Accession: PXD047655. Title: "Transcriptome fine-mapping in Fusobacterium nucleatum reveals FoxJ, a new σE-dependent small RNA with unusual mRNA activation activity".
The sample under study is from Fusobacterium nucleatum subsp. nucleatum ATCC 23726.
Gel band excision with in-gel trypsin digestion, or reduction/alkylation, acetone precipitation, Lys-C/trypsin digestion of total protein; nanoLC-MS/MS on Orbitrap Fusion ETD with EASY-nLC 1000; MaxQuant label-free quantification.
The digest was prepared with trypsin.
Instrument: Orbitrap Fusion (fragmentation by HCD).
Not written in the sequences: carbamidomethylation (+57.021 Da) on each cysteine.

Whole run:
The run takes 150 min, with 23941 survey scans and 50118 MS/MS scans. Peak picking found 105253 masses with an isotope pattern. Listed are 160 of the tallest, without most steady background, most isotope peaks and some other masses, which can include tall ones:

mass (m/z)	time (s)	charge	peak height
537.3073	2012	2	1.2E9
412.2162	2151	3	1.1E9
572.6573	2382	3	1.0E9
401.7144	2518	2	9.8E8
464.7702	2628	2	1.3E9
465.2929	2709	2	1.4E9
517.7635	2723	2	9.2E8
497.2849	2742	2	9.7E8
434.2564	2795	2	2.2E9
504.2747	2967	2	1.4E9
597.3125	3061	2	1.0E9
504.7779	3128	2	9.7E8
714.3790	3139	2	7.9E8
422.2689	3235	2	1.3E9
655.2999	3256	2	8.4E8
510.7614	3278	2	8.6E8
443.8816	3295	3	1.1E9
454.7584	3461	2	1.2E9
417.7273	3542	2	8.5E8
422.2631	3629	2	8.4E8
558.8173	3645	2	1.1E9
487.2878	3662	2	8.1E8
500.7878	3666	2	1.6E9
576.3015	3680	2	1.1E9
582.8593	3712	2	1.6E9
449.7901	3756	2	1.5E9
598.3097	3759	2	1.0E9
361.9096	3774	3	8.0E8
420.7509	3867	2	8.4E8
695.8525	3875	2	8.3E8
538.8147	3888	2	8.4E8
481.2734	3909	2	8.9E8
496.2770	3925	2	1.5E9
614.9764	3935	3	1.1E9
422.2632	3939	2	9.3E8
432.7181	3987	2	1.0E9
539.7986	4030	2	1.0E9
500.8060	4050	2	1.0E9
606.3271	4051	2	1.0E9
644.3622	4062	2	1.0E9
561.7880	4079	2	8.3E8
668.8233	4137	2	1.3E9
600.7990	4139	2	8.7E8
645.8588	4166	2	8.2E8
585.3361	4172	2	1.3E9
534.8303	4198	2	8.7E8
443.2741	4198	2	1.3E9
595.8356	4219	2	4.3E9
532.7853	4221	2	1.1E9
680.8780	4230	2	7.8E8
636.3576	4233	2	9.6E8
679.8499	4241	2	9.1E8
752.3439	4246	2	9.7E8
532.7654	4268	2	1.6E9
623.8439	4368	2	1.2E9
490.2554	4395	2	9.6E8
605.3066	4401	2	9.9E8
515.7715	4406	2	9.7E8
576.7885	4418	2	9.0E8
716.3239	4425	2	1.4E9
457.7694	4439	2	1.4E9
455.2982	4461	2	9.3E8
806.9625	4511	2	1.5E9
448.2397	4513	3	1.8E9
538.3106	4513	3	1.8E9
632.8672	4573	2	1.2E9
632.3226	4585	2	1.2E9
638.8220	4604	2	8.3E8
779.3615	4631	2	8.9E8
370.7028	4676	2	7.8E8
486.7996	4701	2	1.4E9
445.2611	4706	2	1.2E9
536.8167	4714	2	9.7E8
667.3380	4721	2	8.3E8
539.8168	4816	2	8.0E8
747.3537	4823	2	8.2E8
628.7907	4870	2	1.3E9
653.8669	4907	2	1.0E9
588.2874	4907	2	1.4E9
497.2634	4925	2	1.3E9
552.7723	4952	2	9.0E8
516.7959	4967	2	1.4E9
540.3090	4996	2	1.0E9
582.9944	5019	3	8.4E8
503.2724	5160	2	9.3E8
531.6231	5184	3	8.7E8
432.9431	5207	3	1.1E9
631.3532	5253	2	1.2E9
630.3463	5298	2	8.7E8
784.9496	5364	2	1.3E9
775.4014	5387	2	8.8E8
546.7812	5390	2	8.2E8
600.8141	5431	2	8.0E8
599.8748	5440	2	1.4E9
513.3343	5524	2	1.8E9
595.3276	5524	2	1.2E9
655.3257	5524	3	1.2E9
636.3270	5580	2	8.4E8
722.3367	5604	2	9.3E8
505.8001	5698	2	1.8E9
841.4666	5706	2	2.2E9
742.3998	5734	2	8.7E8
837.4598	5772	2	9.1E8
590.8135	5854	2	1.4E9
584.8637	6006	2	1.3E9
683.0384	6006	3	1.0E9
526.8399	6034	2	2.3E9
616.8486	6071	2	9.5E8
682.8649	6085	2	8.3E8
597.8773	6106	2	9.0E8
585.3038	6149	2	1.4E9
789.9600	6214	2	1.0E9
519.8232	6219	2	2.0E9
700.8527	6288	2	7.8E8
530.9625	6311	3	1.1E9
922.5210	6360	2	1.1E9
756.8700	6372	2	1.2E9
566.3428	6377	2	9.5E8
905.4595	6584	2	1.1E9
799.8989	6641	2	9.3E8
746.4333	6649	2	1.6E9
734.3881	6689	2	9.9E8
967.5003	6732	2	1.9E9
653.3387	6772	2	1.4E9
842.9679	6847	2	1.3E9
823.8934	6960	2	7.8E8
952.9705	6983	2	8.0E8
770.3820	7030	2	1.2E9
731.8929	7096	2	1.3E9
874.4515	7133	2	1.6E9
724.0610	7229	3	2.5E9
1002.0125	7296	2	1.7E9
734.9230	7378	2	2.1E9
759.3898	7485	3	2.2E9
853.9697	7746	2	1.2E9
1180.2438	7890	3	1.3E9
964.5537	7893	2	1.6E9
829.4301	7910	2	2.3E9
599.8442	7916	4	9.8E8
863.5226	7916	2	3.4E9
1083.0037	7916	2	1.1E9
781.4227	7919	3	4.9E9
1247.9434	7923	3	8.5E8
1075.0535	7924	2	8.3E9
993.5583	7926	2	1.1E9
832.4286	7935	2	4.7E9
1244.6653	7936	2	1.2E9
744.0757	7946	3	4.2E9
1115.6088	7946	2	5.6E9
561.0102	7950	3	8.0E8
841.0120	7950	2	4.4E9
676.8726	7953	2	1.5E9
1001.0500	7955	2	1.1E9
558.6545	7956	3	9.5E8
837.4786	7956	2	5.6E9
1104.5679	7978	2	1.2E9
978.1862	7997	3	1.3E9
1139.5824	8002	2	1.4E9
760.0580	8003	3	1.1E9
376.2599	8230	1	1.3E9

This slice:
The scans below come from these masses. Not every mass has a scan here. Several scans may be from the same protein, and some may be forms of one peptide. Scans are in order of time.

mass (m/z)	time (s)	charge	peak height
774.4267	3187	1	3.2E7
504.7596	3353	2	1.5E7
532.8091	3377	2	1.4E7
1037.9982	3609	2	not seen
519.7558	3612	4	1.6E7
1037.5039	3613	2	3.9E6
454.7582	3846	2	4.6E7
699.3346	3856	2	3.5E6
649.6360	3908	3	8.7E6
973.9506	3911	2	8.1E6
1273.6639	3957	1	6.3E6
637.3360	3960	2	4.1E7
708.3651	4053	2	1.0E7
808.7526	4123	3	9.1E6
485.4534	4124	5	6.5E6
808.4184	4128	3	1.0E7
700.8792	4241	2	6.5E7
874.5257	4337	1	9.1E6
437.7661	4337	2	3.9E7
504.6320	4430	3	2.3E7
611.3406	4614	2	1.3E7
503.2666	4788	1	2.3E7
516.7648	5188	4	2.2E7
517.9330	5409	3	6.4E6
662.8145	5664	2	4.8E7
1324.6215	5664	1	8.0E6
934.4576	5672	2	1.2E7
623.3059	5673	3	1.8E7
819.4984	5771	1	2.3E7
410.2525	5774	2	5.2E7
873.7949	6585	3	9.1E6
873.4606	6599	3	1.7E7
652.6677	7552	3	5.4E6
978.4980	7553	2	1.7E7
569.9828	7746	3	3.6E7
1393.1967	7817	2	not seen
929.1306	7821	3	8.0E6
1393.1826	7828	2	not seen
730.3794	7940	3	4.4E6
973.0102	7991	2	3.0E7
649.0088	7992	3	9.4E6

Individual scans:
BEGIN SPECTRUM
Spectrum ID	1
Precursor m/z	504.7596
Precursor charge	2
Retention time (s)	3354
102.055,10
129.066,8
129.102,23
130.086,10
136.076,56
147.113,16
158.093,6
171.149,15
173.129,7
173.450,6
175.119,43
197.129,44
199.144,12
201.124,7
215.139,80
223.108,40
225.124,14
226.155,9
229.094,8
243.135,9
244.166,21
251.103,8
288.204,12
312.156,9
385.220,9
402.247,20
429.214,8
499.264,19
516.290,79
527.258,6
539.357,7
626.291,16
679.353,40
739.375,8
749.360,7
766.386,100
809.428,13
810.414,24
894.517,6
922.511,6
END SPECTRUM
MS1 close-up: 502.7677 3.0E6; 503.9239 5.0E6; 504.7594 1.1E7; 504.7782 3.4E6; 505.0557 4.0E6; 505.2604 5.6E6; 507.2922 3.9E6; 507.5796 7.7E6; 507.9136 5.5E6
Call: ELSYNNIR - 0.99
From: Bifunctional purine biosynthesis protein PurH (purH, D5RA24)
Interpreted peaks: 102.055 a1+ | 136.076 Y immonium | 158.093 y1-NH3+ | 173.129 internal-LS-CO | 175.119 y1+ | 201.124 internal-LS | 215.139 a2+ | 223.108 internal-SY-CO | 225.124 b2-H2O+ | 229.094 internal-NN | 243.135 b2+ | 251.103 internal-SY | 288.204 y2+ | 312.156 b3-H2O+ | 385.220 y3-NH3+ | 402.247 y3+ | 499.264 y4-NH3+ | 516.290 y4+ | 679.353 y5+ | 749.360 y6-NH3+ | 766.386 y6+

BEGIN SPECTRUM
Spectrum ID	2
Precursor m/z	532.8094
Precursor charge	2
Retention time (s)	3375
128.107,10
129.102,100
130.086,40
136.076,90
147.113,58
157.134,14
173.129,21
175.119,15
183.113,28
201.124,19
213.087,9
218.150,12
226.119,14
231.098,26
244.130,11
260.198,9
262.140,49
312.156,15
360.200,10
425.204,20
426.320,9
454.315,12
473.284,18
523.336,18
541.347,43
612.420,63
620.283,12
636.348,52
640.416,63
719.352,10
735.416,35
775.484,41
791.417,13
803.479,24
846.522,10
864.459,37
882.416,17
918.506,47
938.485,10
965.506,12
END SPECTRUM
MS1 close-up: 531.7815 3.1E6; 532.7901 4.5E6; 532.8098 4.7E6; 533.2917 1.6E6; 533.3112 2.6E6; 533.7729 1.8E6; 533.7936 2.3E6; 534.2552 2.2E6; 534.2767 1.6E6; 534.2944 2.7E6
Call: RALISVYDK - 0.99
From: Bifunctional purine biosynthesis protein PurH (purH, D5RA24)
Interpreted peaks: 129.102 y1-H2O+ | 130.086 y1-NH3+ | 136.076 Y immonium | 147.113 y1+ | 244.130 y2-H2O+ | 262.140 y2+ | 425.204 y3+ | 426.320 a4+ | 454.315 b4+ | 523.336 b5-H2O+ | 541.347 b5+ | 612.420 a6+ | 640.416 b6+ | 775.484 a7+ | 803.479 b7+ | 918.506 b8+
Probable second peptide in the scan: VTEVYINAR, charge 2, m/z 532.79; its peaks: 175.119 y1+ | 201.124 b2+ | 360.200 y3+ | 473.284 y4+ | 636.348 y5+ | 735.416 y6+ | 864.459 y7+ | 965.506 y8+

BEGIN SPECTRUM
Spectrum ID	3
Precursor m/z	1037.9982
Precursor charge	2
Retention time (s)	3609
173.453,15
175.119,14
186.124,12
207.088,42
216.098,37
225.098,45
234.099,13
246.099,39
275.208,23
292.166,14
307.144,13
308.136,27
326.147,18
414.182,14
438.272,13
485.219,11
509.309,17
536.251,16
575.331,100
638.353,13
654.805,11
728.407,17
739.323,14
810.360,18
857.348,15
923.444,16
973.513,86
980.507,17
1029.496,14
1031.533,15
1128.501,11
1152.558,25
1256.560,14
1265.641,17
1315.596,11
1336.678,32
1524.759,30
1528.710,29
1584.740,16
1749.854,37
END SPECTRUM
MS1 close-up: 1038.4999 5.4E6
Call: HSTPCGVALGDNVEEAYKK - 0.99
From: Bifunctional purine biosynthesis protein PurH (purH, D5RA24)
Interpreted peaks: 207.088 b2-H2O+ | 225.098 b2+ | 275.208 y2+ | 292.166 internal-YK | 308.136 b3-H2O+ | 326.147 b3+ | 414.182 internal-PCGV | 438.272 y3+ | 485.219 internal-PCGVA | 509.309 y4+ | 638.353 y5+ | 654.805 b13++ | 739.323 b7+ | 810.360 b8+ | 923.444 b9+ | 980.507 y8+ | 1029.496 prec-NH3++ | 1152.558 y10+ | 1265.641 y11+ | 1336.678 y12+ | 1749.854 y16+

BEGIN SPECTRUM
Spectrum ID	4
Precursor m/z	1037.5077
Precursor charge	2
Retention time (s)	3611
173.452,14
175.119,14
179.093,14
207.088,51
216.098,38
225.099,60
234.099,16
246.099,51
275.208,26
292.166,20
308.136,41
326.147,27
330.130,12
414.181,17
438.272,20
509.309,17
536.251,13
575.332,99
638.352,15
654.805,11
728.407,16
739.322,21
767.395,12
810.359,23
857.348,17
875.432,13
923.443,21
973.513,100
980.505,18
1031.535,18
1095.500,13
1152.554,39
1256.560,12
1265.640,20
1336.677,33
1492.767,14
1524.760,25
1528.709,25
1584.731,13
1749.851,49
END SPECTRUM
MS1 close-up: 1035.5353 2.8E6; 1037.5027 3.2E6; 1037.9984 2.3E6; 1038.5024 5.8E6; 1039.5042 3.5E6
Call: HSTPCGVALGNNVEEAYKK - 0.99
From: a variant or close relative of Bifunctional purine biosynthesis protein PurH (purH, D5RA24)
Interpreted peaks: 207.088 b2-H2O+ | 225.099 b2+ | 275.208 y2+ | 308.136 b3-H2O+ | 326.147 b3+ | 330.130 internal-EEA | 414.181 internal-PCGV | 438.272 y3+ | 509.309 y4+ | 638.352 y5+ | 739.322 b7+ | 767.395 y6+ | 810.359 b8+ | 923.443 b9+ | 980.505 y8+

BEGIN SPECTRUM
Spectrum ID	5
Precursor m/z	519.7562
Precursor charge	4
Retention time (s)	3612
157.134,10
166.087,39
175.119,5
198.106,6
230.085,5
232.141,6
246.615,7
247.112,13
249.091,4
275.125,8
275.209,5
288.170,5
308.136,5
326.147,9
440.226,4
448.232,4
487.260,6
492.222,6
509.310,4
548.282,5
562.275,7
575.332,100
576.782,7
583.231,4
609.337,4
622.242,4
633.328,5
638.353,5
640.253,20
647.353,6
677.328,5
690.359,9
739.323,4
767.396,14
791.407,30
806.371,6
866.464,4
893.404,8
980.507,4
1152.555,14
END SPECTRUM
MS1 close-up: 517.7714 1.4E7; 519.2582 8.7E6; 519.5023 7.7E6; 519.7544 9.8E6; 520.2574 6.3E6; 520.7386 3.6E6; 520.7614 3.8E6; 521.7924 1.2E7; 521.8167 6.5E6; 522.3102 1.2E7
Call: HSTPCGVALGDNVEEAYKK as its M+1 isotope - 0.99
From: Bifunctional purine biosynthesis protein PurH (purH, D5RA24)
Interpreted peaks: 275.209 y2+ | 308.136 b3-H2O+ | 326.147 b3+ | 509.310 y4+ | 576.782 y10++ | 583.231 b5+ | 622.242 b6-H2O+ | 633.328 y11++ | 638.353 y5+ | 640.253 b6+ | 739.323 b7+ | 767.396 y6+ | 866.464 y7+ | 980.507 y8+ | 1152.555 y10+

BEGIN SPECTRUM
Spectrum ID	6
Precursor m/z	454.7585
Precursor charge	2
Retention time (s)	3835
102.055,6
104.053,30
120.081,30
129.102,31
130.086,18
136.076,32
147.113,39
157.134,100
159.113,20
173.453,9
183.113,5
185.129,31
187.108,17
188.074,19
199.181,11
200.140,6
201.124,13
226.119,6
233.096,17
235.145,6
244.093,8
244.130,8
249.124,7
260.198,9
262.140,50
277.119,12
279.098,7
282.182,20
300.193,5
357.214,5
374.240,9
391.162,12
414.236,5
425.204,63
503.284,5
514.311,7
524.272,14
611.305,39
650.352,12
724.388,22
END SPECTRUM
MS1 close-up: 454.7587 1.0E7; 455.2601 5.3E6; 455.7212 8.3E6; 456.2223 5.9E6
Relative to scan 2, this peptide measures about 156.10 Da lighter. Recurring here: scan 2's y1+, y2+ and y3+.
Call: ALISVYDK - 0.99
From: Bifunctional purine biosynthesis protein PurH (purH, D5RA24)
Interpreted peaks: 129.102 y1-H2O+ | 130.086 y1-NH3+ | 136.076 Y immonium | 147.113 y1+ | 157.134 a2+ | 159.113 internal-SV-CO | 183.113 internal-IS-H2O | 185.129 b2+ | 187.108 internal-SV | 201.124 internal-IS | 244.130 y2-H2O+ | 262.140 y2+ | 279.098 internal-YD | 282.182 internal-ISV-H2O | 300.193 internal-ISV | 425.204 y3+ | 524.272 y4+ | 611.305 y5+ | 724.388 y6+

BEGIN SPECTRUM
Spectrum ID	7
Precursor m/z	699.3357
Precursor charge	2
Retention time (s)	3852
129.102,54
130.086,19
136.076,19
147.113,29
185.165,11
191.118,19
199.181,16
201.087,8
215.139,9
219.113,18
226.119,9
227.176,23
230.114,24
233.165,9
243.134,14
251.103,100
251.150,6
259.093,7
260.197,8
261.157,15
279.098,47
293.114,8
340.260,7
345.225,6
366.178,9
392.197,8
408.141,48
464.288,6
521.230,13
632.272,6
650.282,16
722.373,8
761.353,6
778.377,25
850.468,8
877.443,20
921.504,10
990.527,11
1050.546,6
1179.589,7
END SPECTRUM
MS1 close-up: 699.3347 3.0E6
Call: DYELVKEEMNK - 0.99
From: Bifunctional purine biosynthesis protein PurH (purH, D5RA24)
Interpreted peaks: 129.102 y1-H2O+ | 130.086 y1-NH3+ | 136.076 Y immonium | 147.113 y1+ | 215.139 internal-EL-CO | 243.134 internal-EL | 251.103 a2+ | 259.093 internal-EE | 261.157 y2+ | 279.098 b2+ | 293.114 internal-YE | 392.197 y3+ | 408.141 b3+ | 521.230 b4+ | 632.272 y5-H2O+ | 650.282 y5+ | 761.353 y6-NH3+ | 778.377 y6+ | 990.527 y8+
Probable second peptide in the scan: FAEEAKEEGFLK, charge 2, m/z 699.35; its peaks: 219.113 b2+ | 260.197 y2+ | 464.288 y4+ | 722.373 y6+ | 850.468 y7+ | 921.504 y8+ | 1050.546 y9+ | 1179.589 y10+

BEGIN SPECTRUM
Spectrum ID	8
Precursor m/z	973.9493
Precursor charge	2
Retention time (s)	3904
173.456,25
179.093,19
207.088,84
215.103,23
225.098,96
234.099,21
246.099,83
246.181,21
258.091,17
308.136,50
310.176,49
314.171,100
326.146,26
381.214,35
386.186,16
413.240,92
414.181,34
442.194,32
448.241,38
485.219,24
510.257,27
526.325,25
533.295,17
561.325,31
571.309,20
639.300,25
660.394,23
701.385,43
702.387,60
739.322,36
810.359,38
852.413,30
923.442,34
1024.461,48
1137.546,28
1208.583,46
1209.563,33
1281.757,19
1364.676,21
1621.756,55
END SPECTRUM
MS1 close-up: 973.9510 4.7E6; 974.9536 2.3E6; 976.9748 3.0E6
Against scan 3, the neutral mass is about 128.10 Da lighter. Shared peaks include scan 3's b2+, b3+, b7+, b8+ and b9+. Shifted by that mass: scan 3's y3+ to 310.176 (y2+ here), y4+ to 381.214 (y3+ here), y5+ to 510.257 (y4+ here), y8+ to 852.413 (y7+ here), y10+ to 1024.461 (y9+ here).
Call: HSTPCGVALGDNVEEAYK - 0.99
From: Bifunctional purine biosynthesis protein PurH (purH, D5RA24)
Interpreted peaks: 207.088 b2-H2O+ | 225.098 b2+ | 258.091 internal-PC | 308.136 b3-H2O+ | 310.176 y2+ | 326.146 b3+ | 381.214 y3+ | 414.181 internal-PCGV | 485.219 internal-PCGVA | 510.257 y4+ | 639.300 y5+ | 739.322 b7+ | 810.359 b8+ | 852.413 y7+ | 923.442 b9+ | 1024.461 y9+ | 1137.546 y10+ | 1208.583 y11+ | 1364.676 y13+ | 1621.756 y15+

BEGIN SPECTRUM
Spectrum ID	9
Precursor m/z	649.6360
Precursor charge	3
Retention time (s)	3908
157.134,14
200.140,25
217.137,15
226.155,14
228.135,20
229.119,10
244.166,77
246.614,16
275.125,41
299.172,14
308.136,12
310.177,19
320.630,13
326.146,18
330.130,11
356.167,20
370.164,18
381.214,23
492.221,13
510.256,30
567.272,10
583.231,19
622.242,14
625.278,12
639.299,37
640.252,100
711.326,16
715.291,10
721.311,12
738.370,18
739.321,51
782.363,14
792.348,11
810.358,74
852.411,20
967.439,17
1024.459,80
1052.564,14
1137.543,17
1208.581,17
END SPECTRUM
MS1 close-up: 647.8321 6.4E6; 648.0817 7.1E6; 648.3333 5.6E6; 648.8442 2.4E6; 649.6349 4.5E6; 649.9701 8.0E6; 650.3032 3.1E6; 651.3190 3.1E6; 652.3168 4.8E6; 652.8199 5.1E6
The same neutral mass as scan 8, in a different charge state and at about the same time. Shared peaks include that scan's y2+, y3+, y4+, y5+, y7+, y9+, y10+ and y11+.
Call: HSTPCGVALGDNVEEAYK - 0.99
From: Bifunctional purine biosynthesis protein PurH (purH, D5RA24)
Interpreted peaks: 228.135 internal-GVA | 229.119 internal-VE | 308.136 b3-H2O+ | 310.177 y2+ | 320.630 b6++ | 326.146 b3+ | 330.130 internal-EEA | 370.164 b7++ | 381.214 y3+ | 510.256 y4+ | 583.231 b5+ | 622.242 b6-H2O+ | 639.299 y5+ | 640.252 b6+ | 711.326 a7+ | 721.311 b7-H2O+ | 738.370 y6+ | 739.321 b7+ | 782.363 a8+ | 792.348 b8-H2O+ | 810.358 b8+ | 852.411 y7+ | 967.439 y8+ | 1024.459 y9+ | 1137.543 y10+ | 1208.581 y11+

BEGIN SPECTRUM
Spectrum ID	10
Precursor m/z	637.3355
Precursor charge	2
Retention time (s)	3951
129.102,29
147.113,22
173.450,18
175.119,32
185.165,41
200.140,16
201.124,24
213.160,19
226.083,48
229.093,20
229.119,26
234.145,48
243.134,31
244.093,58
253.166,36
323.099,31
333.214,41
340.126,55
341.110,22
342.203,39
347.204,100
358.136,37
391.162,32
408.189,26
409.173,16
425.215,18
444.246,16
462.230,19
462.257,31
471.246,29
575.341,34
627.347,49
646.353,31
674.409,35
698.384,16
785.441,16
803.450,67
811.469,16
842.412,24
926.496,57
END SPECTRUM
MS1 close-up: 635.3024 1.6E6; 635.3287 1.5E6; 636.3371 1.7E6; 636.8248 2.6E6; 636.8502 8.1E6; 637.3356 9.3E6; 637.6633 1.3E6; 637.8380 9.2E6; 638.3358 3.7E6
Call: ENNIEVIEVSK - 0.99
From: Bifunctional purine biosynthesis protein PurH (purH, D5RA24)
Interpreted peaks: 129.102 y1-H2O+ | 147.113 y1+ | 185.165 internal-VI-CO | 201.124 internal-EV-CO | 213.160 internal-VI | 226.083 b2-H2O+ | 229.093 internal-NN | 229.119 internal-EV | 234.145 y2+ | 243.134 internal-IE | 244.093 b2+ | 333.214 y3+ | 340.126 b3-H2O+ | 341.110 b3-NH3+ | 342.203 internal-IEV | 358.136 b3+ | 444.246 y4-H2O+ | 462.257 y4+ | 471.246 internal-EVIE | 575.341 y5+ | 674.409 y6+ | 785.441 y7-H2O+ | 803.450 y7+

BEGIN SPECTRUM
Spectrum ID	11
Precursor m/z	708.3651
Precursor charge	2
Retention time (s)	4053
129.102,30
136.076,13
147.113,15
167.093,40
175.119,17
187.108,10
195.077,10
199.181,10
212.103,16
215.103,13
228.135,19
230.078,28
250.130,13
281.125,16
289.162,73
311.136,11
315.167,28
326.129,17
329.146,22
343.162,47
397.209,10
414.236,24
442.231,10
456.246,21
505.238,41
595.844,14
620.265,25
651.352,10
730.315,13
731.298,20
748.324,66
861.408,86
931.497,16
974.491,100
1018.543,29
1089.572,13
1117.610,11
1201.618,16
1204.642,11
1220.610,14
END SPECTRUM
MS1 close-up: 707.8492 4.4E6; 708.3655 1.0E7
Call: VDGGILIQDTDNR - 0.90
From: Bifunctional purine biosynthesis protein PurH (purH, D5RA24)
Interpreted peaks: 175.119 y1+ | 187.108 a2+ | 215.103 b2+ | 228.135 internal-GGI | 230.078 internal-DN | 289.162 y2+ | 311.136 b4-H2O+ | 329.146 b4+ | 343.162 internal-DGGI | 414.236 a5+ | 442.231 b5+ | 505.238 y4+ | 620.265 y5+ | 730.315 y6-H2O+ | 731.298 y6-NH3+ | 748.324 y6+ | 861.408 y7+ | 974.491 y8+ | 1201.618 y11+

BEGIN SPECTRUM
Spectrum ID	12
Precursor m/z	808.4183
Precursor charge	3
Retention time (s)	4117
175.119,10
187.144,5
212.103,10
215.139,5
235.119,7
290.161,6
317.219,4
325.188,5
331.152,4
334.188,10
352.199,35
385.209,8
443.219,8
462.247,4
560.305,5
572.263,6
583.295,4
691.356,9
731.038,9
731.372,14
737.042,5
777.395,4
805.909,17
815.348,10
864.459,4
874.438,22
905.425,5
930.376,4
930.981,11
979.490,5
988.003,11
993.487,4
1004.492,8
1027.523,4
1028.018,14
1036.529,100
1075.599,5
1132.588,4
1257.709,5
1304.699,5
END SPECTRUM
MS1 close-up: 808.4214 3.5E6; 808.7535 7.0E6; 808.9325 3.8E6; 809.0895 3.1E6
Call: TLHPNIHGGILALRDNEEHMR - 0.99
From: Bifunctional purine biosynthesis protein PurH (purH, D5RA24)
Interpreted peaks: 175.119 y1+ | 187.144 a2+ | 212.103 internal-PN | 215.139 b2+ | 235.119 internal-HP | 325.188 internal-PNI | 334.188 b3-H2O+ | 352.199 b3+ | 443.219 y3+ | 462.247 internal-LHPN | 572.263 y4+ | 691.356 y18+++ | 737.042 y19+++ | 777.395 y13++ | 805.909 y14++ | 815.348 y6+ | 874.438 y15++ | 930.376 y7+ | 930.981 y16++ | 979.490 y17-NH3++ | 988.003 y17++ | 1027.523 y18-H2O++ | 1028.018 y18-NH3++ | 1036.529 y18++

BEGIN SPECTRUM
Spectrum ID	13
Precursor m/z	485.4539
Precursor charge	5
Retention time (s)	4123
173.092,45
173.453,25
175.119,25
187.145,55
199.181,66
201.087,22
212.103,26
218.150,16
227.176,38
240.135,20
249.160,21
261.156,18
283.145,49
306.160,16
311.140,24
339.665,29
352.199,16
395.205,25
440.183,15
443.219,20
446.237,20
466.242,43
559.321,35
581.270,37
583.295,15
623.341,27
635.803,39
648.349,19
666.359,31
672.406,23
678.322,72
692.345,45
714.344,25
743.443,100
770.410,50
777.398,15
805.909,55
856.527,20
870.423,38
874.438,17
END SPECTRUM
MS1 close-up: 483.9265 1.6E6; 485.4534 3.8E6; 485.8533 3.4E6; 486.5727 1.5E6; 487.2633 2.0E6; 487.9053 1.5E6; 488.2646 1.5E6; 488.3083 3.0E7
The same neutral mass as scan 12, in a different charge state and at about the same time. Shared peaks include scan 12's b3+, y1+, y3+, y13++, y14++ and y15++.
Call: TLHPNIHGGILALRDNEEHMR - 0.90
From: Bifunctional purine biosynthesis protein PurH (purH, D5RA24)
Interpreted peaks: 175.119 y1+ | 187.145 a2+ | 306.160 y2+ | 352.199 b3+ | 443.219 y3+ | 583.295 y15+++ | 635.803 y10++ | 692.345 y11++ | 777.398 y13++ | 805.909 y14++ | 874.438 y15++

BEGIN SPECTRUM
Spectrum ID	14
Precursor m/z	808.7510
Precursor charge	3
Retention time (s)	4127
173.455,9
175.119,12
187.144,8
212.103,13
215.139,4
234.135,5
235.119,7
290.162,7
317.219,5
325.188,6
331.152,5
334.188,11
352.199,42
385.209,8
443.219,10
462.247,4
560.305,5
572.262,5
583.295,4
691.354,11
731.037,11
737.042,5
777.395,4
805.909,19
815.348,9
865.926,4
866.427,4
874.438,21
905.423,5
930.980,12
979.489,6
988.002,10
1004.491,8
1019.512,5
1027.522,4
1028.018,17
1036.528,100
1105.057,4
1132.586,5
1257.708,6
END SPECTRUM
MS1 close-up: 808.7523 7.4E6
Call: TLHPNIHGGILALRDNEEHMR as its M+1 isotope - 0.99
From: Bifunctional purine biosynthesis protein PurH (purH, D5RA24)
Interpreted peaks: 175.119 y1+ | 187.144 a2+ | 212.103 internal-PN | 215.139 b2+ | 235.119 internal-HP | 325.188 internal-PNI | 334.188 b3-H2O+ | 352.199 b3+ | 443.219 y3+ | 462.247 internal-LHPN | 572.262 y4+ | 691.354 y18+++ | 737.042 y19+++ | 777.395 y13++ | 805.909 y14++ | 815.348 y6+ | 865.926 y15-NH3++ | 866.427 y15-NH3++ M+1 | 874.438 y15++ | 930.980 y16++ | 979.489 y17-NH3++ | 988.002 y17++ | 1027.522 y18-H2O++ | 1028.018 y18-NH3++ | 1036.528 y18++ | 1105.057 y19++

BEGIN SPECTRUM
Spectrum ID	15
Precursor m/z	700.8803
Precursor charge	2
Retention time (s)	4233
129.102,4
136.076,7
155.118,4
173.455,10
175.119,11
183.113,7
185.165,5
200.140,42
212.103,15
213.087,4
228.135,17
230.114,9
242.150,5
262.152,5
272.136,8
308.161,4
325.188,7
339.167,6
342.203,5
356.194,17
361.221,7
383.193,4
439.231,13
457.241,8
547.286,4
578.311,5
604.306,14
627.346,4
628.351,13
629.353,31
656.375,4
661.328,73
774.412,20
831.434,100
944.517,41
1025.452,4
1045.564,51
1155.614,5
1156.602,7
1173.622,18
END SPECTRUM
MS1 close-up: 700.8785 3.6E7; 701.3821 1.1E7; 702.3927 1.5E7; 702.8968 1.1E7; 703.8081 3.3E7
Call: NLQTLGIGGGEVSR - 0.99
From: Bifunctional purine biosynthesis protein PurH (purH, D5RA24)
Interpreted peaks: 175.119 y1+ | 200.140 a2+ | 212.103 internal-QT-H2O | 228.135 b2+ | 230.114 internal-QT | 242.150 internal-LQ | 262.152 y2+ | 339.167 b3-NH3+ | 356.194 b3+ | 361.221 y3+ | 439.231 b4-H2O+ | 457.241 b4+ | 547.286 y5+ | 578.311 y12-H2O++ | 604.306 y6+ | 627.346 b6+ | 661.328 y7+ | 774.412 y8+ | 831.434 y9+ | 944.517 y10+ | 1045.564 y11+ | 1155.614 y12-H2O+ | 1156.602 y12-NH3+ | 1173.622 y12+

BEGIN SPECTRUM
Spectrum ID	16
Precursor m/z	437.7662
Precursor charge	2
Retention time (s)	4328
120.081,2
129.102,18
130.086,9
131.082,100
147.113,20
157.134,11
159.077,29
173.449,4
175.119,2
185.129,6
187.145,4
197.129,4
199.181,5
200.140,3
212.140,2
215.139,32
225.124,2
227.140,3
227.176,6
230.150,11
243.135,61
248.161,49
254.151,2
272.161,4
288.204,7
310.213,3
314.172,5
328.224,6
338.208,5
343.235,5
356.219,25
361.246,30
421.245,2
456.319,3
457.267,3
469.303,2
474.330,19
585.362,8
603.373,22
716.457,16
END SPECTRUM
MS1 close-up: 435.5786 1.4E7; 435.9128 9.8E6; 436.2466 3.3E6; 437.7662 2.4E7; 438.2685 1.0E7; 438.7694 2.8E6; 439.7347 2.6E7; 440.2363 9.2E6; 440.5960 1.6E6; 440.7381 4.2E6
Call: SALEILTK - 0.99
From: Bifunctional purine biosynthesis protein PurH (purH, D5RA24)
Interpreted peaks: 129.102 y1-H2O+ | 130.086 y1-NH3+ | 131.082 a2+ | 147.113 y1+ | 157.134 internal-AL-CO | 159.077 b2+ | 185.129 internal-AL | 187.145 internal-LT-CO | 197.129 internal-LT-H2O | 199.181 internal-IL-CO | 215.139 internal-LT | 225.124 internal-LE-H2O | 227.176 internal-IL | 230.150 y2-H2O+ | 243.135 internal-LE | 248.161 y2+ | 254.151 b3-H2O+ | 272.161 b3+ | 310.213 internal-ILT-H2O | 314.172 internal-ALE | 328.224 internal-ILT | 338.208 internal-LEI-H2O | 343.235 y3-H2O+ | 356.219 internal-LEI | 361.246 y3+ | 456.319 y4-H2O+ | 457.267 internal-EILT | 469.303 internal-LEIL | 474.330 y4+ | 585.362 y5-H2O+ | 603.373 y5+ | 716.457 y6+

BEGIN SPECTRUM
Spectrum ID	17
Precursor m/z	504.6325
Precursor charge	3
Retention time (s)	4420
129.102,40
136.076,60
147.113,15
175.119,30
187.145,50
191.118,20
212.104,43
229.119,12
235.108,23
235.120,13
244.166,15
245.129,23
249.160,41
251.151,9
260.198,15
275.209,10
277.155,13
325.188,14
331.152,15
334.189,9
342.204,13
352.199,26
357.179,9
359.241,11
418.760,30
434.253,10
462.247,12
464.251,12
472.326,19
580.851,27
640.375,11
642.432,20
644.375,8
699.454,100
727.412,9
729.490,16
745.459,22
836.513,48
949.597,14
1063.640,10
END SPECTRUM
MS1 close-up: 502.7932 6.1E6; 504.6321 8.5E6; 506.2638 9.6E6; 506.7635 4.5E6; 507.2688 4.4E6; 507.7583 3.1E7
Compared with scan 12, this peptide measures about 911.36 Da lighter. Shared peaks include that scan's b3+ and y1+. Moved by the same mass, divided by the ion's charge: that scan's y15++ to 418.760 (y8++ here), y18++ to 580.851 (y11++ here).
Call: TLHPNIHGGILALR - 0.99
From: Bifunctional purine biosynthesis protein PurH (purH, D5RA24)
Interpreted peaks: 175.119 y1+ | 187.145 a2+ | 212.104 internal-PN | 235.120 internal-HP | 251.151 internal-LH | 325.188 internal-PNI | 334.189 b3-H2O+ | 352.199 b3+ | 359.241 y3+ | 418.760 y8++ | 462.247 internal-LHPN | 472.326 y4+ | 580.851 y11++ | 642.432 y6+ | 699.454 y7+ | 836.513 y8+ | 949.597 y9+ | 1063.640 y10+

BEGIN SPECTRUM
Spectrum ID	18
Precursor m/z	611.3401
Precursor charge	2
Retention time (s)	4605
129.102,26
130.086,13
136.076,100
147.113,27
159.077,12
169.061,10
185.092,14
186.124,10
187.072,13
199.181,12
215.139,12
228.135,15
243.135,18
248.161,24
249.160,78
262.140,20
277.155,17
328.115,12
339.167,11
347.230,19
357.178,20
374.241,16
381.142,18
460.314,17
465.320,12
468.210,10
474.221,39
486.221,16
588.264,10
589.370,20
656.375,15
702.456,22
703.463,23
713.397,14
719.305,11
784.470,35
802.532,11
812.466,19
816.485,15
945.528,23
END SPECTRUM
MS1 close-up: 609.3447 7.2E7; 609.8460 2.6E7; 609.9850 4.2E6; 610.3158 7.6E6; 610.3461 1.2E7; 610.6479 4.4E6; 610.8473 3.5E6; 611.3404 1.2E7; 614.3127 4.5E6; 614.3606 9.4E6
Call: LYENLEIVTK - 0.99
From: Bifunctional purine biosynthesis protein PurH (purH, D5RA24)
Interpreted peaks: 129.102 y1-H2O+ | 130.086 y1-NH3+ | 136.076 Y immonium | 147.113 y1+ | 215.139 internal-LE-CO | 228.135 internal-NL | 243.135 internal-LE | 248.161 y2+ | 249.160 a2+ | 277.155 b2+ | 339.167 internal-ENL-H2O | 347.230 y3+ | 357.178 internal-ENL | 460.314 y4+ | 486.221 internal-ENLE | 816.485 y7+ | 945.528 y8+

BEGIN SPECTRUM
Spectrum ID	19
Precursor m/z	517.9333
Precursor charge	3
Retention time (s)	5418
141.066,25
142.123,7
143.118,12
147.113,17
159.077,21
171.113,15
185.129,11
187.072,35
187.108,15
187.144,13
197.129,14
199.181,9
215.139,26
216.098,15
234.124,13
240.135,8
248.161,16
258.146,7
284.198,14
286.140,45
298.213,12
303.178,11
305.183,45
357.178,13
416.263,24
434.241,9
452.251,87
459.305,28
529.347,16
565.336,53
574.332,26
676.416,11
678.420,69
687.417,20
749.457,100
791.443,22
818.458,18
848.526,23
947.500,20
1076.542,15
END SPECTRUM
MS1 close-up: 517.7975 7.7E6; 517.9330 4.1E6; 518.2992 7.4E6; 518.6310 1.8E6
Call: ITNFEEMLDGRVK - 0.99
From: Bifunctional purine biosynthesis protein PurH (purH, D5RA24)
Interpreted peaks: 147.113 y1+ | 187.144 a2+ | 197.129 b2-H2O+ | 215.139 b2+ | 459.305 y4+ | 574.332 y5+ | 687.417 y6+ | 818.458 y7+ | 947.500 y8+ | 1076.542 y9+
Probable second peptide in the scan: ADVALIFGTK, charge 2, m/z 517.80; its peaks: 187.072 b2+ | 248.161 y2+ | 286.140 b3+ | 305.183 y3+ | 357.178 b4+ | 452.251 y4+ | 565.336 y5+ | 678.420 y6+ | 749.457 y7+ | 848.526 y8+

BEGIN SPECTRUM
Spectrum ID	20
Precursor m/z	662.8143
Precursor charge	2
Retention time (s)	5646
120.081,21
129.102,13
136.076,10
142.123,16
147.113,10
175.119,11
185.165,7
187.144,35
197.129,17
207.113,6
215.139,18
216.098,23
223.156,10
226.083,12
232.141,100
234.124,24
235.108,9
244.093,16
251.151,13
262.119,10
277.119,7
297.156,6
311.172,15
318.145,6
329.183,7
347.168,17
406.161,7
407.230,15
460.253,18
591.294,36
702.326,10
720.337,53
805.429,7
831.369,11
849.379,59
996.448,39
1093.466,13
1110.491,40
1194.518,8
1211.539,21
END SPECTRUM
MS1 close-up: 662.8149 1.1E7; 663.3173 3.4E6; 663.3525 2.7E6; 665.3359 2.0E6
Compared with scan 19, this peptide measures about 227.16 Da lighter. Shared peaks include that scan's b2+. Moved by the same mass: scan 19's y4+ to 232.141 (y2+ here), y5+ to 347.168 (y3+ here), y6+ to 460.253 (y4+ here), y7+ to 591.294 (y5+ here), y8+ to 720.337 (y6+ here).
Call: ITNFEEMLDGR - 0.99
From: Bifunctional purine biosynthesis protein PurH (purH, D5RA24)
Interpreted peaks: 120.081 F immonium | 175.119 y1+ | 187.144 a2+ | 197.129 b2-H2O+ | 215.139 b2+ | 216.098 internal-TN | 232.141 y2+ | 234.124 internal-NF-CO | 262.119 internal-NF | 277.119 internal-FE | 311.172 b3-H2O+ | 329.183 b3+ | 347.168 y3+ | 406.161 internal-FEE | 460.253 y4+ | 591.294 y5+ | 702.326 y6-H2O+ | 720.337 y6+ | 831.369 y7-H2O+ | 849.379 y7+ | 996.448 y8+ | 1110.491 y9+ | 1194.518 y10-NH3+ | 1211.539 y10+

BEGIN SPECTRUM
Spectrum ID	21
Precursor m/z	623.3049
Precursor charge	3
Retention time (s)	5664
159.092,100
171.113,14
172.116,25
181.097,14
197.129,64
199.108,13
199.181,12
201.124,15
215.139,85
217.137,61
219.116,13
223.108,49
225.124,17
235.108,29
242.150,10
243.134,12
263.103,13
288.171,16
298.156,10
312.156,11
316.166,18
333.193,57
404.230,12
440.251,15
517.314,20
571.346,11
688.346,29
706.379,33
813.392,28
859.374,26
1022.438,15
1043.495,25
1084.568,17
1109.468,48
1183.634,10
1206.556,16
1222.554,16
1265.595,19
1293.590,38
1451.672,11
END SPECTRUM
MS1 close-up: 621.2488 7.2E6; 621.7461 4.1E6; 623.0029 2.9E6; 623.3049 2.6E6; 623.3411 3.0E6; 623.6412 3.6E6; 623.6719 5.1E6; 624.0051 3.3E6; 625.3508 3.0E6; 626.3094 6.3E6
Call: ELSYNNIRDMDLAWK - 0.90
From: Bifunctional purine biosynthesis protein PurH (purH, D5RA24)
Interpreted peaks: 159.092 W immonium | 215.139 a2+ | 225.124 b2-H2O+ | 243.134 b2+ | 312.156 b3-H2O+ | 316.166 y2-NH3+ | 333.193 y2+ | 404.230 y3+ | 517.314 y4+ | 688.346 y11++ | 813.392 y13++

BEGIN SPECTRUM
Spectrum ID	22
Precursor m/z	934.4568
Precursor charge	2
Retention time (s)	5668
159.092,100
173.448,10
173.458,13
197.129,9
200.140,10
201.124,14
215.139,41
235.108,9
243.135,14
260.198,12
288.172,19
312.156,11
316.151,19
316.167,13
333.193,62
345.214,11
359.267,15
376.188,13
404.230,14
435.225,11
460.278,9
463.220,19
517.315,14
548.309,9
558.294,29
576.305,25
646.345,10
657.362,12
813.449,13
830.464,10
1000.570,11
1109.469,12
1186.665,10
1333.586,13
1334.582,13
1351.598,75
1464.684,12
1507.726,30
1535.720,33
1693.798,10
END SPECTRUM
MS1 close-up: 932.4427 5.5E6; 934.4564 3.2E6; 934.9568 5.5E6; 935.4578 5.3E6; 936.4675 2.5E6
The same neutral mass as scan 21, at another charge and at about the same time. Recurring here: that scan's b2+, y2+, y3+ and y4+.
Call: ELSYNNIRDMDLAWK - 0.90
From: Bifunctional purine biosynthesis protein PurH (purH, D5RA24)
Interpreted peaks: 159.092 W immonium | 201.124 internal-LS | 215.139 a2+ | 243.135 b2+ | 312.156 b3-H2O+ | 316.167 y2-NH3+ | 333.193 y2+ | 404.230 y3+ | 517.315 y4+ | 1333.586 b11-H2O+ | 1334.582 b11-NH3+ | 1351.598 b11+ | 1464.684 b12+ | 1507.726 a13+ | 1535.720 b13+
Probable second peptide in the scan: YGNTSSASVGIALGEAIEK, charge 2, m/z 933.98; its peaks: 460.278 y4+ | 646.345 y6+ | 830.464 y8+ | 1000.570 y10+ | 1186.665 y12+

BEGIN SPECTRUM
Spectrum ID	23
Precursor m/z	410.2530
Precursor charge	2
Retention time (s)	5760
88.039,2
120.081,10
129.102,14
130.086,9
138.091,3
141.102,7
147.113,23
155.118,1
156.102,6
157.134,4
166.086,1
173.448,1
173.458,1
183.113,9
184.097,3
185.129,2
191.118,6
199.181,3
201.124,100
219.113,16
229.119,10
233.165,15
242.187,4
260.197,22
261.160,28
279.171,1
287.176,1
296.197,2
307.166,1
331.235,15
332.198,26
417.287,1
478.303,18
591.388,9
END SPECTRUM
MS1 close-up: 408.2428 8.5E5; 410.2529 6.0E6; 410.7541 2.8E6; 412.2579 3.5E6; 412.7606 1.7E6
Call: DLIFALK - 0.99
From: Bifunctional purine biosynthesis protein PurH (purH, D5RA24)
Interpreted peaks: 88.039 a1+ | 120.081 F immonium | 129.102 y1-H2O+ | 130.086 y1-NH3+ | 147.113 y1+ | 157.134 internal-AL-CO | 185.129 internal-AL | 191.118 internal-FA-CO | 201.124 a2+ | 219.113 internal-FA | 229.119 b2+ | 233.165 internal-IF-CO | 242.187 y2-H2O+ | 260.197 y2+ | 261.160 internal-IF | 296.197 y5++ | 331.235 y3+ | 332.198 internal-IFA | 478.303 y4+ | 591.388 y5+

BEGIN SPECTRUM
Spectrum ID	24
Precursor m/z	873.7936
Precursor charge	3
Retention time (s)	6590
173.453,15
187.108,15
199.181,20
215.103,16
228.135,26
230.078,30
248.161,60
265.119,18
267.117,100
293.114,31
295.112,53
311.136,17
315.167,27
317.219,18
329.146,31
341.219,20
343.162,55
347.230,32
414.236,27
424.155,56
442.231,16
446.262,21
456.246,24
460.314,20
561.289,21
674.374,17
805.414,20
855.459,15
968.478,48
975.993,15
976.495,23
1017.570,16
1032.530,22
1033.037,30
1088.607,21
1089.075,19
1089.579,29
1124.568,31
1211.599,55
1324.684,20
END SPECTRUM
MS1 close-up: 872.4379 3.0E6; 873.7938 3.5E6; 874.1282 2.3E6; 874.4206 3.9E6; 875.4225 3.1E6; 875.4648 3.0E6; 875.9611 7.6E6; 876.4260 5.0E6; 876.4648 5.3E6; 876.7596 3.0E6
Call: VDGGILIQDTDNRLYENLEIVTK as its M+1 isotope - 0.85
From: Bifunctional purine biosynthesis protein PurH (purH, D5RA24)
Interpreted peaks: 187.108 a2+ | 215.103 b2+ | 228.135 internal-GGI | 230.078 internal-DGG | 248.161 y2+ | 311.136 b4-H2O+ | 329.146 b4+ | 341.219 internal-GGIL | 343.162 internal-DGGI | 347.230 y3+ | 414.236 a5+ | 442.231 b5+ | 460.314 y4+ | 975.993 y16++ | 976.495 y16++ M+1 | 1032.530 y17++ | 1033.037 y17++ M+1 | 1089.075 y18++ | 1089.579 y18++ M+1

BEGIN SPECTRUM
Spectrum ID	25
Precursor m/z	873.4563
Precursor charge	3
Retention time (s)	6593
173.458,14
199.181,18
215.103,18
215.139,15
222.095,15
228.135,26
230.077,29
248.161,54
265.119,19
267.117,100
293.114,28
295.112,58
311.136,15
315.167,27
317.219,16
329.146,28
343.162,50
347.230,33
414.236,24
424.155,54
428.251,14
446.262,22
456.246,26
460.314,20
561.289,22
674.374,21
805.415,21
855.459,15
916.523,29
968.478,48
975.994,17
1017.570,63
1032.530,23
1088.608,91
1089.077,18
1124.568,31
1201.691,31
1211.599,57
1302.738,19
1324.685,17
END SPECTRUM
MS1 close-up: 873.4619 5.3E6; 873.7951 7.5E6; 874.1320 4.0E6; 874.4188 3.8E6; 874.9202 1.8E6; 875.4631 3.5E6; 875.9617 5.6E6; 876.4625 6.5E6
Relative to scan 18, the neutral mass is about 1396.68 Da heavier. Recurring here: that scan's y2+, y3+ and y4+.
Call: VDGGILIQDTDNRLYENLEIVTK - 0.90
From: Bifunctional purine biosynthesis protein PurH (purH, D5RA24)
Interpreted peaks: 215.103 b2+ | 248.161 y2+ | 311.136 b4-H2O+ | 329.146 b4+ | 347.230 y3+ | 460.314 y4+ | 975.994 y16++ | 1032.530 y17++ | 1089.077 y18++

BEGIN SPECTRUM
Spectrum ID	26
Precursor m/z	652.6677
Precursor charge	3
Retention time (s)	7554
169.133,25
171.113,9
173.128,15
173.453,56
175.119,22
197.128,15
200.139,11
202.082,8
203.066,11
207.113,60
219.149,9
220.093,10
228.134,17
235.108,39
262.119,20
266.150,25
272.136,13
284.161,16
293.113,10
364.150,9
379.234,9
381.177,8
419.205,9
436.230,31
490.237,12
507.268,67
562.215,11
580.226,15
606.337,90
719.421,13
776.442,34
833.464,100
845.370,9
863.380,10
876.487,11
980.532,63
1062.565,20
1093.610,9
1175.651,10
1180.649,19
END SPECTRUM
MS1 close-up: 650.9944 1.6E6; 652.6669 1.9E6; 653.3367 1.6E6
Call: AYETDPVSIFGGIVAFNR - 0.99
From: Bifunctional purine biosynthesis protein PurH (purH, D5RA24)
Interpreted peaks: 169.133 internal-PV-CO | 171.113 internal-GI | 175.119 y1+ | 197.128 internal-PV | 207.113 a2+ | 228.134 internal-GGI | 235.108 b2+ | 262.119 internal-FN | 266.150 internal-PVS-H2O | 272.136 y2-NH3+ | 284.161 internal-PVS | 293.113 internal-YE | 364.150 b3+ | 419.205 y3-NH3+ | 436.230 y3+ | 490.237 y4-NH3+ | 507.268 y4+ | 562.215 b5-H2O+ | 580.226 b5+ | 606.337 y5+ | 719.421 y6+ | 776.442 y7+ | 833.464 y8+ | 845.370 b8-H2O+ | 863.380 b8+ | 980.532 y9+ | 1093.610 y10+ | 1180.649 y11+

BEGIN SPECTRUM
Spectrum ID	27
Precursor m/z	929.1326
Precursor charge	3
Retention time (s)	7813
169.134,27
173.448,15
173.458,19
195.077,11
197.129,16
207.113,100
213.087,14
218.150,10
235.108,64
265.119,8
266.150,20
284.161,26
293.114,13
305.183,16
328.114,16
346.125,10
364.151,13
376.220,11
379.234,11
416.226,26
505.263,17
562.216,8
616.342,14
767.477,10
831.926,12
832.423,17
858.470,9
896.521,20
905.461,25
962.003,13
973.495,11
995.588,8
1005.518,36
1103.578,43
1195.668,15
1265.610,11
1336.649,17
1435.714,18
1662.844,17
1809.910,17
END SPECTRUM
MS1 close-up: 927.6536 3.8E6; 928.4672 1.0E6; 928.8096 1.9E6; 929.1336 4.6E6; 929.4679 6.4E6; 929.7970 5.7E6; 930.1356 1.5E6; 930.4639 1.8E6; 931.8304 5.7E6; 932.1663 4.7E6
Relative to scan 26, this peptide measures about 829.39 Da heavier. The peaks in common include that scan's b2+ and b3+. Moved by the same mass: that scan's y3+ to 1265.610 (y11+ here), y4+ to 1336.649 (y12+ here), y5+ to 1435.714 (y13+ here), y8+ to 1662.844 (y16+ here), y9+ to 1809.910 (y17+ here).
Call: AYETDPVSIFGGIVAFNREVDEASAK - 0.99
From: Bifunctional purine biosynthesis protein PurH (purH, D5RA24)
Interpreted peaks: 169.134 internal-PV-CO | 197.129 internal-PV | 207.113 a2+ | 213.087 internal-DP | 218.150 y2+ | 235.108 b2+ | 265.119 internal-YE-CO | 266.150 internal-PVS-H2O | 284.161 internal-PVS | 293.114 internal-YE | 305.183 y3+ | 328.114 internal-ETD-H2O | 346.125 internal-ETD | 364.151 b3+ | 376.220 y4+ | 505.263 y5+ | 562.216 b5-H2O+ | 831.926 y16++ | 832.423 y16++ M+1 | 905.461 y17++ | 962.003 y18++ | 1005.518 y19++ | 1103.578 y21++ | 1265.610 y11+ | 1336.649 y12+ | 1435.714 y13+ | 1662.844 y16+ | 1809.910 y17+

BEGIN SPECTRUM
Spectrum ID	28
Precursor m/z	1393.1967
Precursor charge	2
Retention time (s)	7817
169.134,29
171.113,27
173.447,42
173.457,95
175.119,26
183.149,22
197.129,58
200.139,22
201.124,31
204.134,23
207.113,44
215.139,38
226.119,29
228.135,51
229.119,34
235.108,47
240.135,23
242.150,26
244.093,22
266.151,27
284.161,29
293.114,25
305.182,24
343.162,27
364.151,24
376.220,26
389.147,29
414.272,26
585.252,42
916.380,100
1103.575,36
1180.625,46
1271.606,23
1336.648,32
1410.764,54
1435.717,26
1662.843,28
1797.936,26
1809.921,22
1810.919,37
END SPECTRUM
Same neutral mass as scan 27, at another charge and at about the same time. Shared peaks include that scan's b3+, y3+, y4+, y12+, y13+, y16+, y17+ and y21++.
Call: AYETDPVSIFGGIVAFNREVDEASAK - 0.90
From: Bifunctional purine biosynthesis protein PurH (purH, D5RA24)
Interpreted peaks: 200.139 y2-H2O+ | 201.124 y2-NH3+ | 207.113 a2+ | 228.135 internal-GGI | 235.108 b2+ | 266.151 internal-PVS-H2O | 284.161 internal-PVS | 305.182 y3+ | 364.151 b3+ | 376.220 y4+ | 1103.575 y21++ | 1336.648 y12+ | 1435.717 y13+ | 1662.843 y16+ | 1809.921 y17+ | 1810.919 y17+ M+1

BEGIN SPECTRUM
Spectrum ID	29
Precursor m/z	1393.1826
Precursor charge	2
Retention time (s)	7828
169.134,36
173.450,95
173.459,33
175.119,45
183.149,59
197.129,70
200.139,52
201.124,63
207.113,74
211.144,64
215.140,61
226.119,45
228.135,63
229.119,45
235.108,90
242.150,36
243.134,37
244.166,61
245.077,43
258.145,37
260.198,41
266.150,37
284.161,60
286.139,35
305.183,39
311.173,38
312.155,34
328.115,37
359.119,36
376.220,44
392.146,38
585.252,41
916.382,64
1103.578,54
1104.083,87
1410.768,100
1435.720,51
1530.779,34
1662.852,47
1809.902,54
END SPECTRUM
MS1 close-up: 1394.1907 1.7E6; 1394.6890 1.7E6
Same neutral mass as scan 27, in a different charge state and at about the same time. The peaks in common include scan 27's b2+, y3+, y4+, y13+, y16+, y17+ and y21++.
Call: AYETDPVSIFGGIVAFNREVDEASAK - 0.90
From: Bifunctional purine biosynthesis protein PurH (purH, D5RA24)
Interpreted peaks: 200.139 y2-H2O+ | 201.124 y2-NH3+ | 207.113 a2+ | 228.135 internal-GGI | 235.108 b2+ | 266.150 internal-PVS-H2O | 284.161 internal-PVS | 305.183 y3+ | 312.155 internal-DPV | 376.220 y4+ | 1103.578 y21++ | 1104.083 y21++ M+1 | 1435.720 y13+ | 1662.852 y16+ | 1809.902 y17+

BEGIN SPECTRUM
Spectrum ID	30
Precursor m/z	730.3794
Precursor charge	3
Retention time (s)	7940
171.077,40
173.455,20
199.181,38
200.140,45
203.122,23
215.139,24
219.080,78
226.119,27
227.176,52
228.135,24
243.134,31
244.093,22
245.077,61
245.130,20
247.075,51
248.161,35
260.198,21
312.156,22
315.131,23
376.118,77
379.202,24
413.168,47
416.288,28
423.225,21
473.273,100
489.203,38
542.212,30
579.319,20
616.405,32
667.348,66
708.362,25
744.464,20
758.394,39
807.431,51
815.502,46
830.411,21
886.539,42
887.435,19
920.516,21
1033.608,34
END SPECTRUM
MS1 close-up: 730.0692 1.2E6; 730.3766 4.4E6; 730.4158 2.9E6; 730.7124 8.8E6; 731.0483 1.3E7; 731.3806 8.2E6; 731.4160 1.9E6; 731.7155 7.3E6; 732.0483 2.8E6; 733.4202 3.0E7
Call: NIDTIDYVVVNLYPFFEK - 0.60
From: Bifunctional purine biosynthesis protein PurH (purH, D5RA24), if the peptide is right
Interpreted peaks: 200.140 a2+ | 228.135 b2+ | 423.225 y3+ | 667.348 y5+ | 830.411 y6+
Probable second peptide in the scan: DMELIELNEAFAAQSLGVIK, charge 3, m/z 731.05; its peaks: 247.075 b2+ | 260.198 y2+ | 376.118 b3+ | 416.288 y4+ | 489.203 b4+ | 616.405 y6+ | 744.464 y7+ | 815.502 y8+ | 886.539 y9+ | 1033.608 y10+

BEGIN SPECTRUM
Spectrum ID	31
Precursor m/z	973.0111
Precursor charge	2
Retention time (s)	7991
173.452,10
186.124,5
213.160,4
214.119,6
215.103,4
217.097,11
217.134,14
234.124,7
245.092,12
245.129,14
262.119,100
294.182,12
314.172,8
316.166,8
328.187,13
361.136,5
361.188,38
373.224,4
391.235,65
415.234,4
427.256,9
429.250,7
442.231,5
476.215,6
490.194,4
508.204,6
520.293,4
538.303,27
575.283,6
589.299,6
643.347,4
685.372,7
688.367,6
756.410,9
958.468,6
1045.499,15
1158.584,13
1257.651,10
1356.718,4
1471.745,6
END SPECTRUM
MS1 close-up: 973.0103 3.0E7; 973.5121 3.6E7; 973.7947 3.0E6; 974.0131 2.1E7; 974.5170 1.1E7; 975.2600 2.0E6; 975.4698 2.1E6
Call: FNVIDVVLSSDAFFPFK - 0.99
From: Bifunctional purine biosynthesis protein PurH (purH, D5RA24)
Interpreted peaks: 186.124 internal-NV-CO | 213.160 internal-VI | 214.119 internal-NV | 215.103 internal-DV | 217.134 internal-FP-CO | 234.124 a2+ | 245.092 b2-NH3+ | 245.129 internal-FP | 262.119 b2+ | 294.182 y2+ | 314.172 internal-DVV | 328.187 internal-VID | 361.136 internal-SSDA | 361.188 b3+ | 373.224 y3-H2O+ | 391.235 y3+ | 427.256 internal-VIDV | 442.231 internal-NVID | 520.293 y4-H2O+ | 538.303 y4+ | 589.299 b5+ | 685.372 y5+ | 688.367 b6+ | 756.410 y6+ | 958.468 y8+ | 1045.499 y9+ | 1158.584 y10+ | 1257.651 y11+ | 1356.718 y12+ | 1471.745 y13+

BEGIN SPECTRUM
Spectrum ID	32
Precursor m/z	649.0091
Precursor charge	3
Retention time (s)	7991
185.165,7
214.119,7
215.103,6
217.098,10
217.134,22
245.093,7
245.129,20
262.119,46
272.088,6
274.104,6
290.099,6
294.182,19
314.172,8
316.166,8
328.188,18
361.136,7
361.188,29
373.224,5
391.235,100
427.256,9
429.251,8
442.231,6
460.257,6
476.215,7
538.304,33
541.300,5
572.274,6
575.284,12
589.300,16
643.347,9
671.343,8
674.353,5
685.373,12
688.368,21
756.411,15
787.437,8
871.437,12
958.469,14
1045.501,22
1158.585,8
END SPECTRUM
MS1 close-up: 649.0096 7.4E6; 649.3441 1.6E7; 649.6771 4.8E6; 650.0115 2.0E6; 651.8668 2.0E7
The same neutral mass as scan 31, at another charge and at about the same time. The peaks in common include that scan's y2+, y3+, y4+, y5+, y6+, y8+, y9+ and y10+.
Call: FNVIDVVLSSDAFFPFK - 0.99
From: Bifunctional purine biosynthesis protein PurH (purH, D5RA24)
Interpreted peaks: 214.119 internal-NV | 215.103 internal-DV | 217.134 internal-FP-CO | 245.093 b2-NH3+ | 245.129 internal-FP | 262.119 b2+ | 272.088 internal-SSD-H2O | 274.104 internal-SDA | 290.099 internal-SSD | 294.182 y2+ | 314.172 internal-DVV | 328.188 internal-VID | 361.136 internal-SSDA | 361.188 b3+ | 373.224 y3-H2O+ | 391.235 y3+ | 427.256 internal-VIDV | 442.231 internal-NVID | 538.304 y4+ | 572.274 b5-NH3+ | 589.300 b5+ | 671.343 b6-NH3+ | 685.373 y5+ | 688.368 b6+ | 756.411 y6+ | 787.437 b7+ | 871.437 y7+ | 958.469 y8+ | 1045.501 y9+ | 1158.585 y10+

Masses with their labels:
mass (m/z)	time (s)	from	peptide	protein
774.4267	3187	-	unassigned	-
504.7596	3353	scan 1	ELSYNNIR	purH
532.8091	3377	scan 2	RALISVYDK	purH
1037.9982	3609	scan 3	HSTPCGVALGDNVEEAYKK	purH
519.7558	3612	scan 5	HSTPCGVALGDNVEEAYKK as its M+1 isotope	purH
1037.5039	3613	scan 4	HSTPCGVALGNNVEEAYKK	a variant or close relative of purH
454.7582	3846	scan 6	ALISVYDK	purH
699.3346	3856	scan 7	DYELVKEEMNK	purH
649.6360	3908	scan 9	HSTPCGVALGDNVEEAYK	purH
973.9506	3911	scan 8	HSTPCGVALGDNVEEAYK	purH
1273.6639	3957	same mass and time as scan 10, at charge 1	ENNIEVIEVSK	purH
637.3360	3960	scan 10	ENNIEVIEVSK	purH
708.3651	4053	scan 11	VDGGILIQDTDNR	purH
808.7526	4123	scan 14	TLHPNIHGGILALRDNEEHMR as its M+1 isotope	purH
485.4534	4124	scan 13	TLHPNIHGGILALRDNEEHMR	purH
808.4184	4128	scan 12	TLHPNIHGGILALRDNEEHMR	purH
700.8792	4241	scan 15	NLQTLGIGGGEVSR	purH
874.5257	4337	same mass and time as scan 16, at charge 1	SALEILTK	purH
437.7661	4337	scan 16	SALEILTK	purH
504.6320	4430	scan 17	TLHPNIHGGILALR	purH
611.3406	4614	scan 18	LYENLEIVTK	purH
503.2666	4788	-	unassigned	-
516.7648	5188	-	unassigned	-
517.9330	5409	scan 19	ITNFEEMLDGRVK	purH
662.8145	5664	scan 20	ITNFEEMLDGR	purH
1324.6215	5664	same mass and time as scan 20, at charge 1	ITNFEEMLDGR	purH
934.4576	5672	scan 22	ELSYNNIRDMDLAWK	purH
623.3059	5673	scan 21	ELSYNNIRDMDLAWK	purH
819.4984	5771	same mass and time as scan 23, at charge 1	DLIFALK	purH
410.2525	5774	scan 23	DLIFALK	purH
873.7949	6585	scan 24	VDGGILIQDTDNRLYENLEIVTK as its M+1 isotope	purH
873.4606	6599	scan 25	VDGGILIQDTDNRLYENLEIVTK	purH
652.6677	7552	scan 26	AYETDPVSIFGGIVAFNR	purH
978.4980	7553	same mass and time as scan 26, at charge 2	AYETDPVSIFGGIVAFNR	purH
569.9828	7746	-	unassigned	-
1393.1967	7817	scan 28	AYETDPVSIFGGIVAFNREVDEASAK	purH
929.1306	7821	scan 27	AYETDPVSIFGGIVAFNREVDEASAK	purH
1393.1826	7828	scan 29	AYETDPVSIFGGIVAFNREVDEASAK	purH
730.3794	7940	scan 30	NIDTIDYVVVNLYPFFEK (uncertain)	purH, if the peptide is right
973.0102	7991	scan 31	FNVIDVVLSSDAFFPFK	purH
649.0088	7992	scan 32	FNVIDVVLSSDAFFPFK	purH

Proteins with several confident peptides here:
- Scans 1, 2, 3, 4, 5, 6, 7, 8, 9, 10, 11, 12, 13, 14, 15, 16, 17, 18, 19, 20, 21, 22, 23, 24, 25, 26, 27, 28, 29, 31 and 32: 22 peptides of Bifunctional purine biosynthesis protein PurH (purH, D5RA24) or of its close relatives. Scan 30 may belong here too.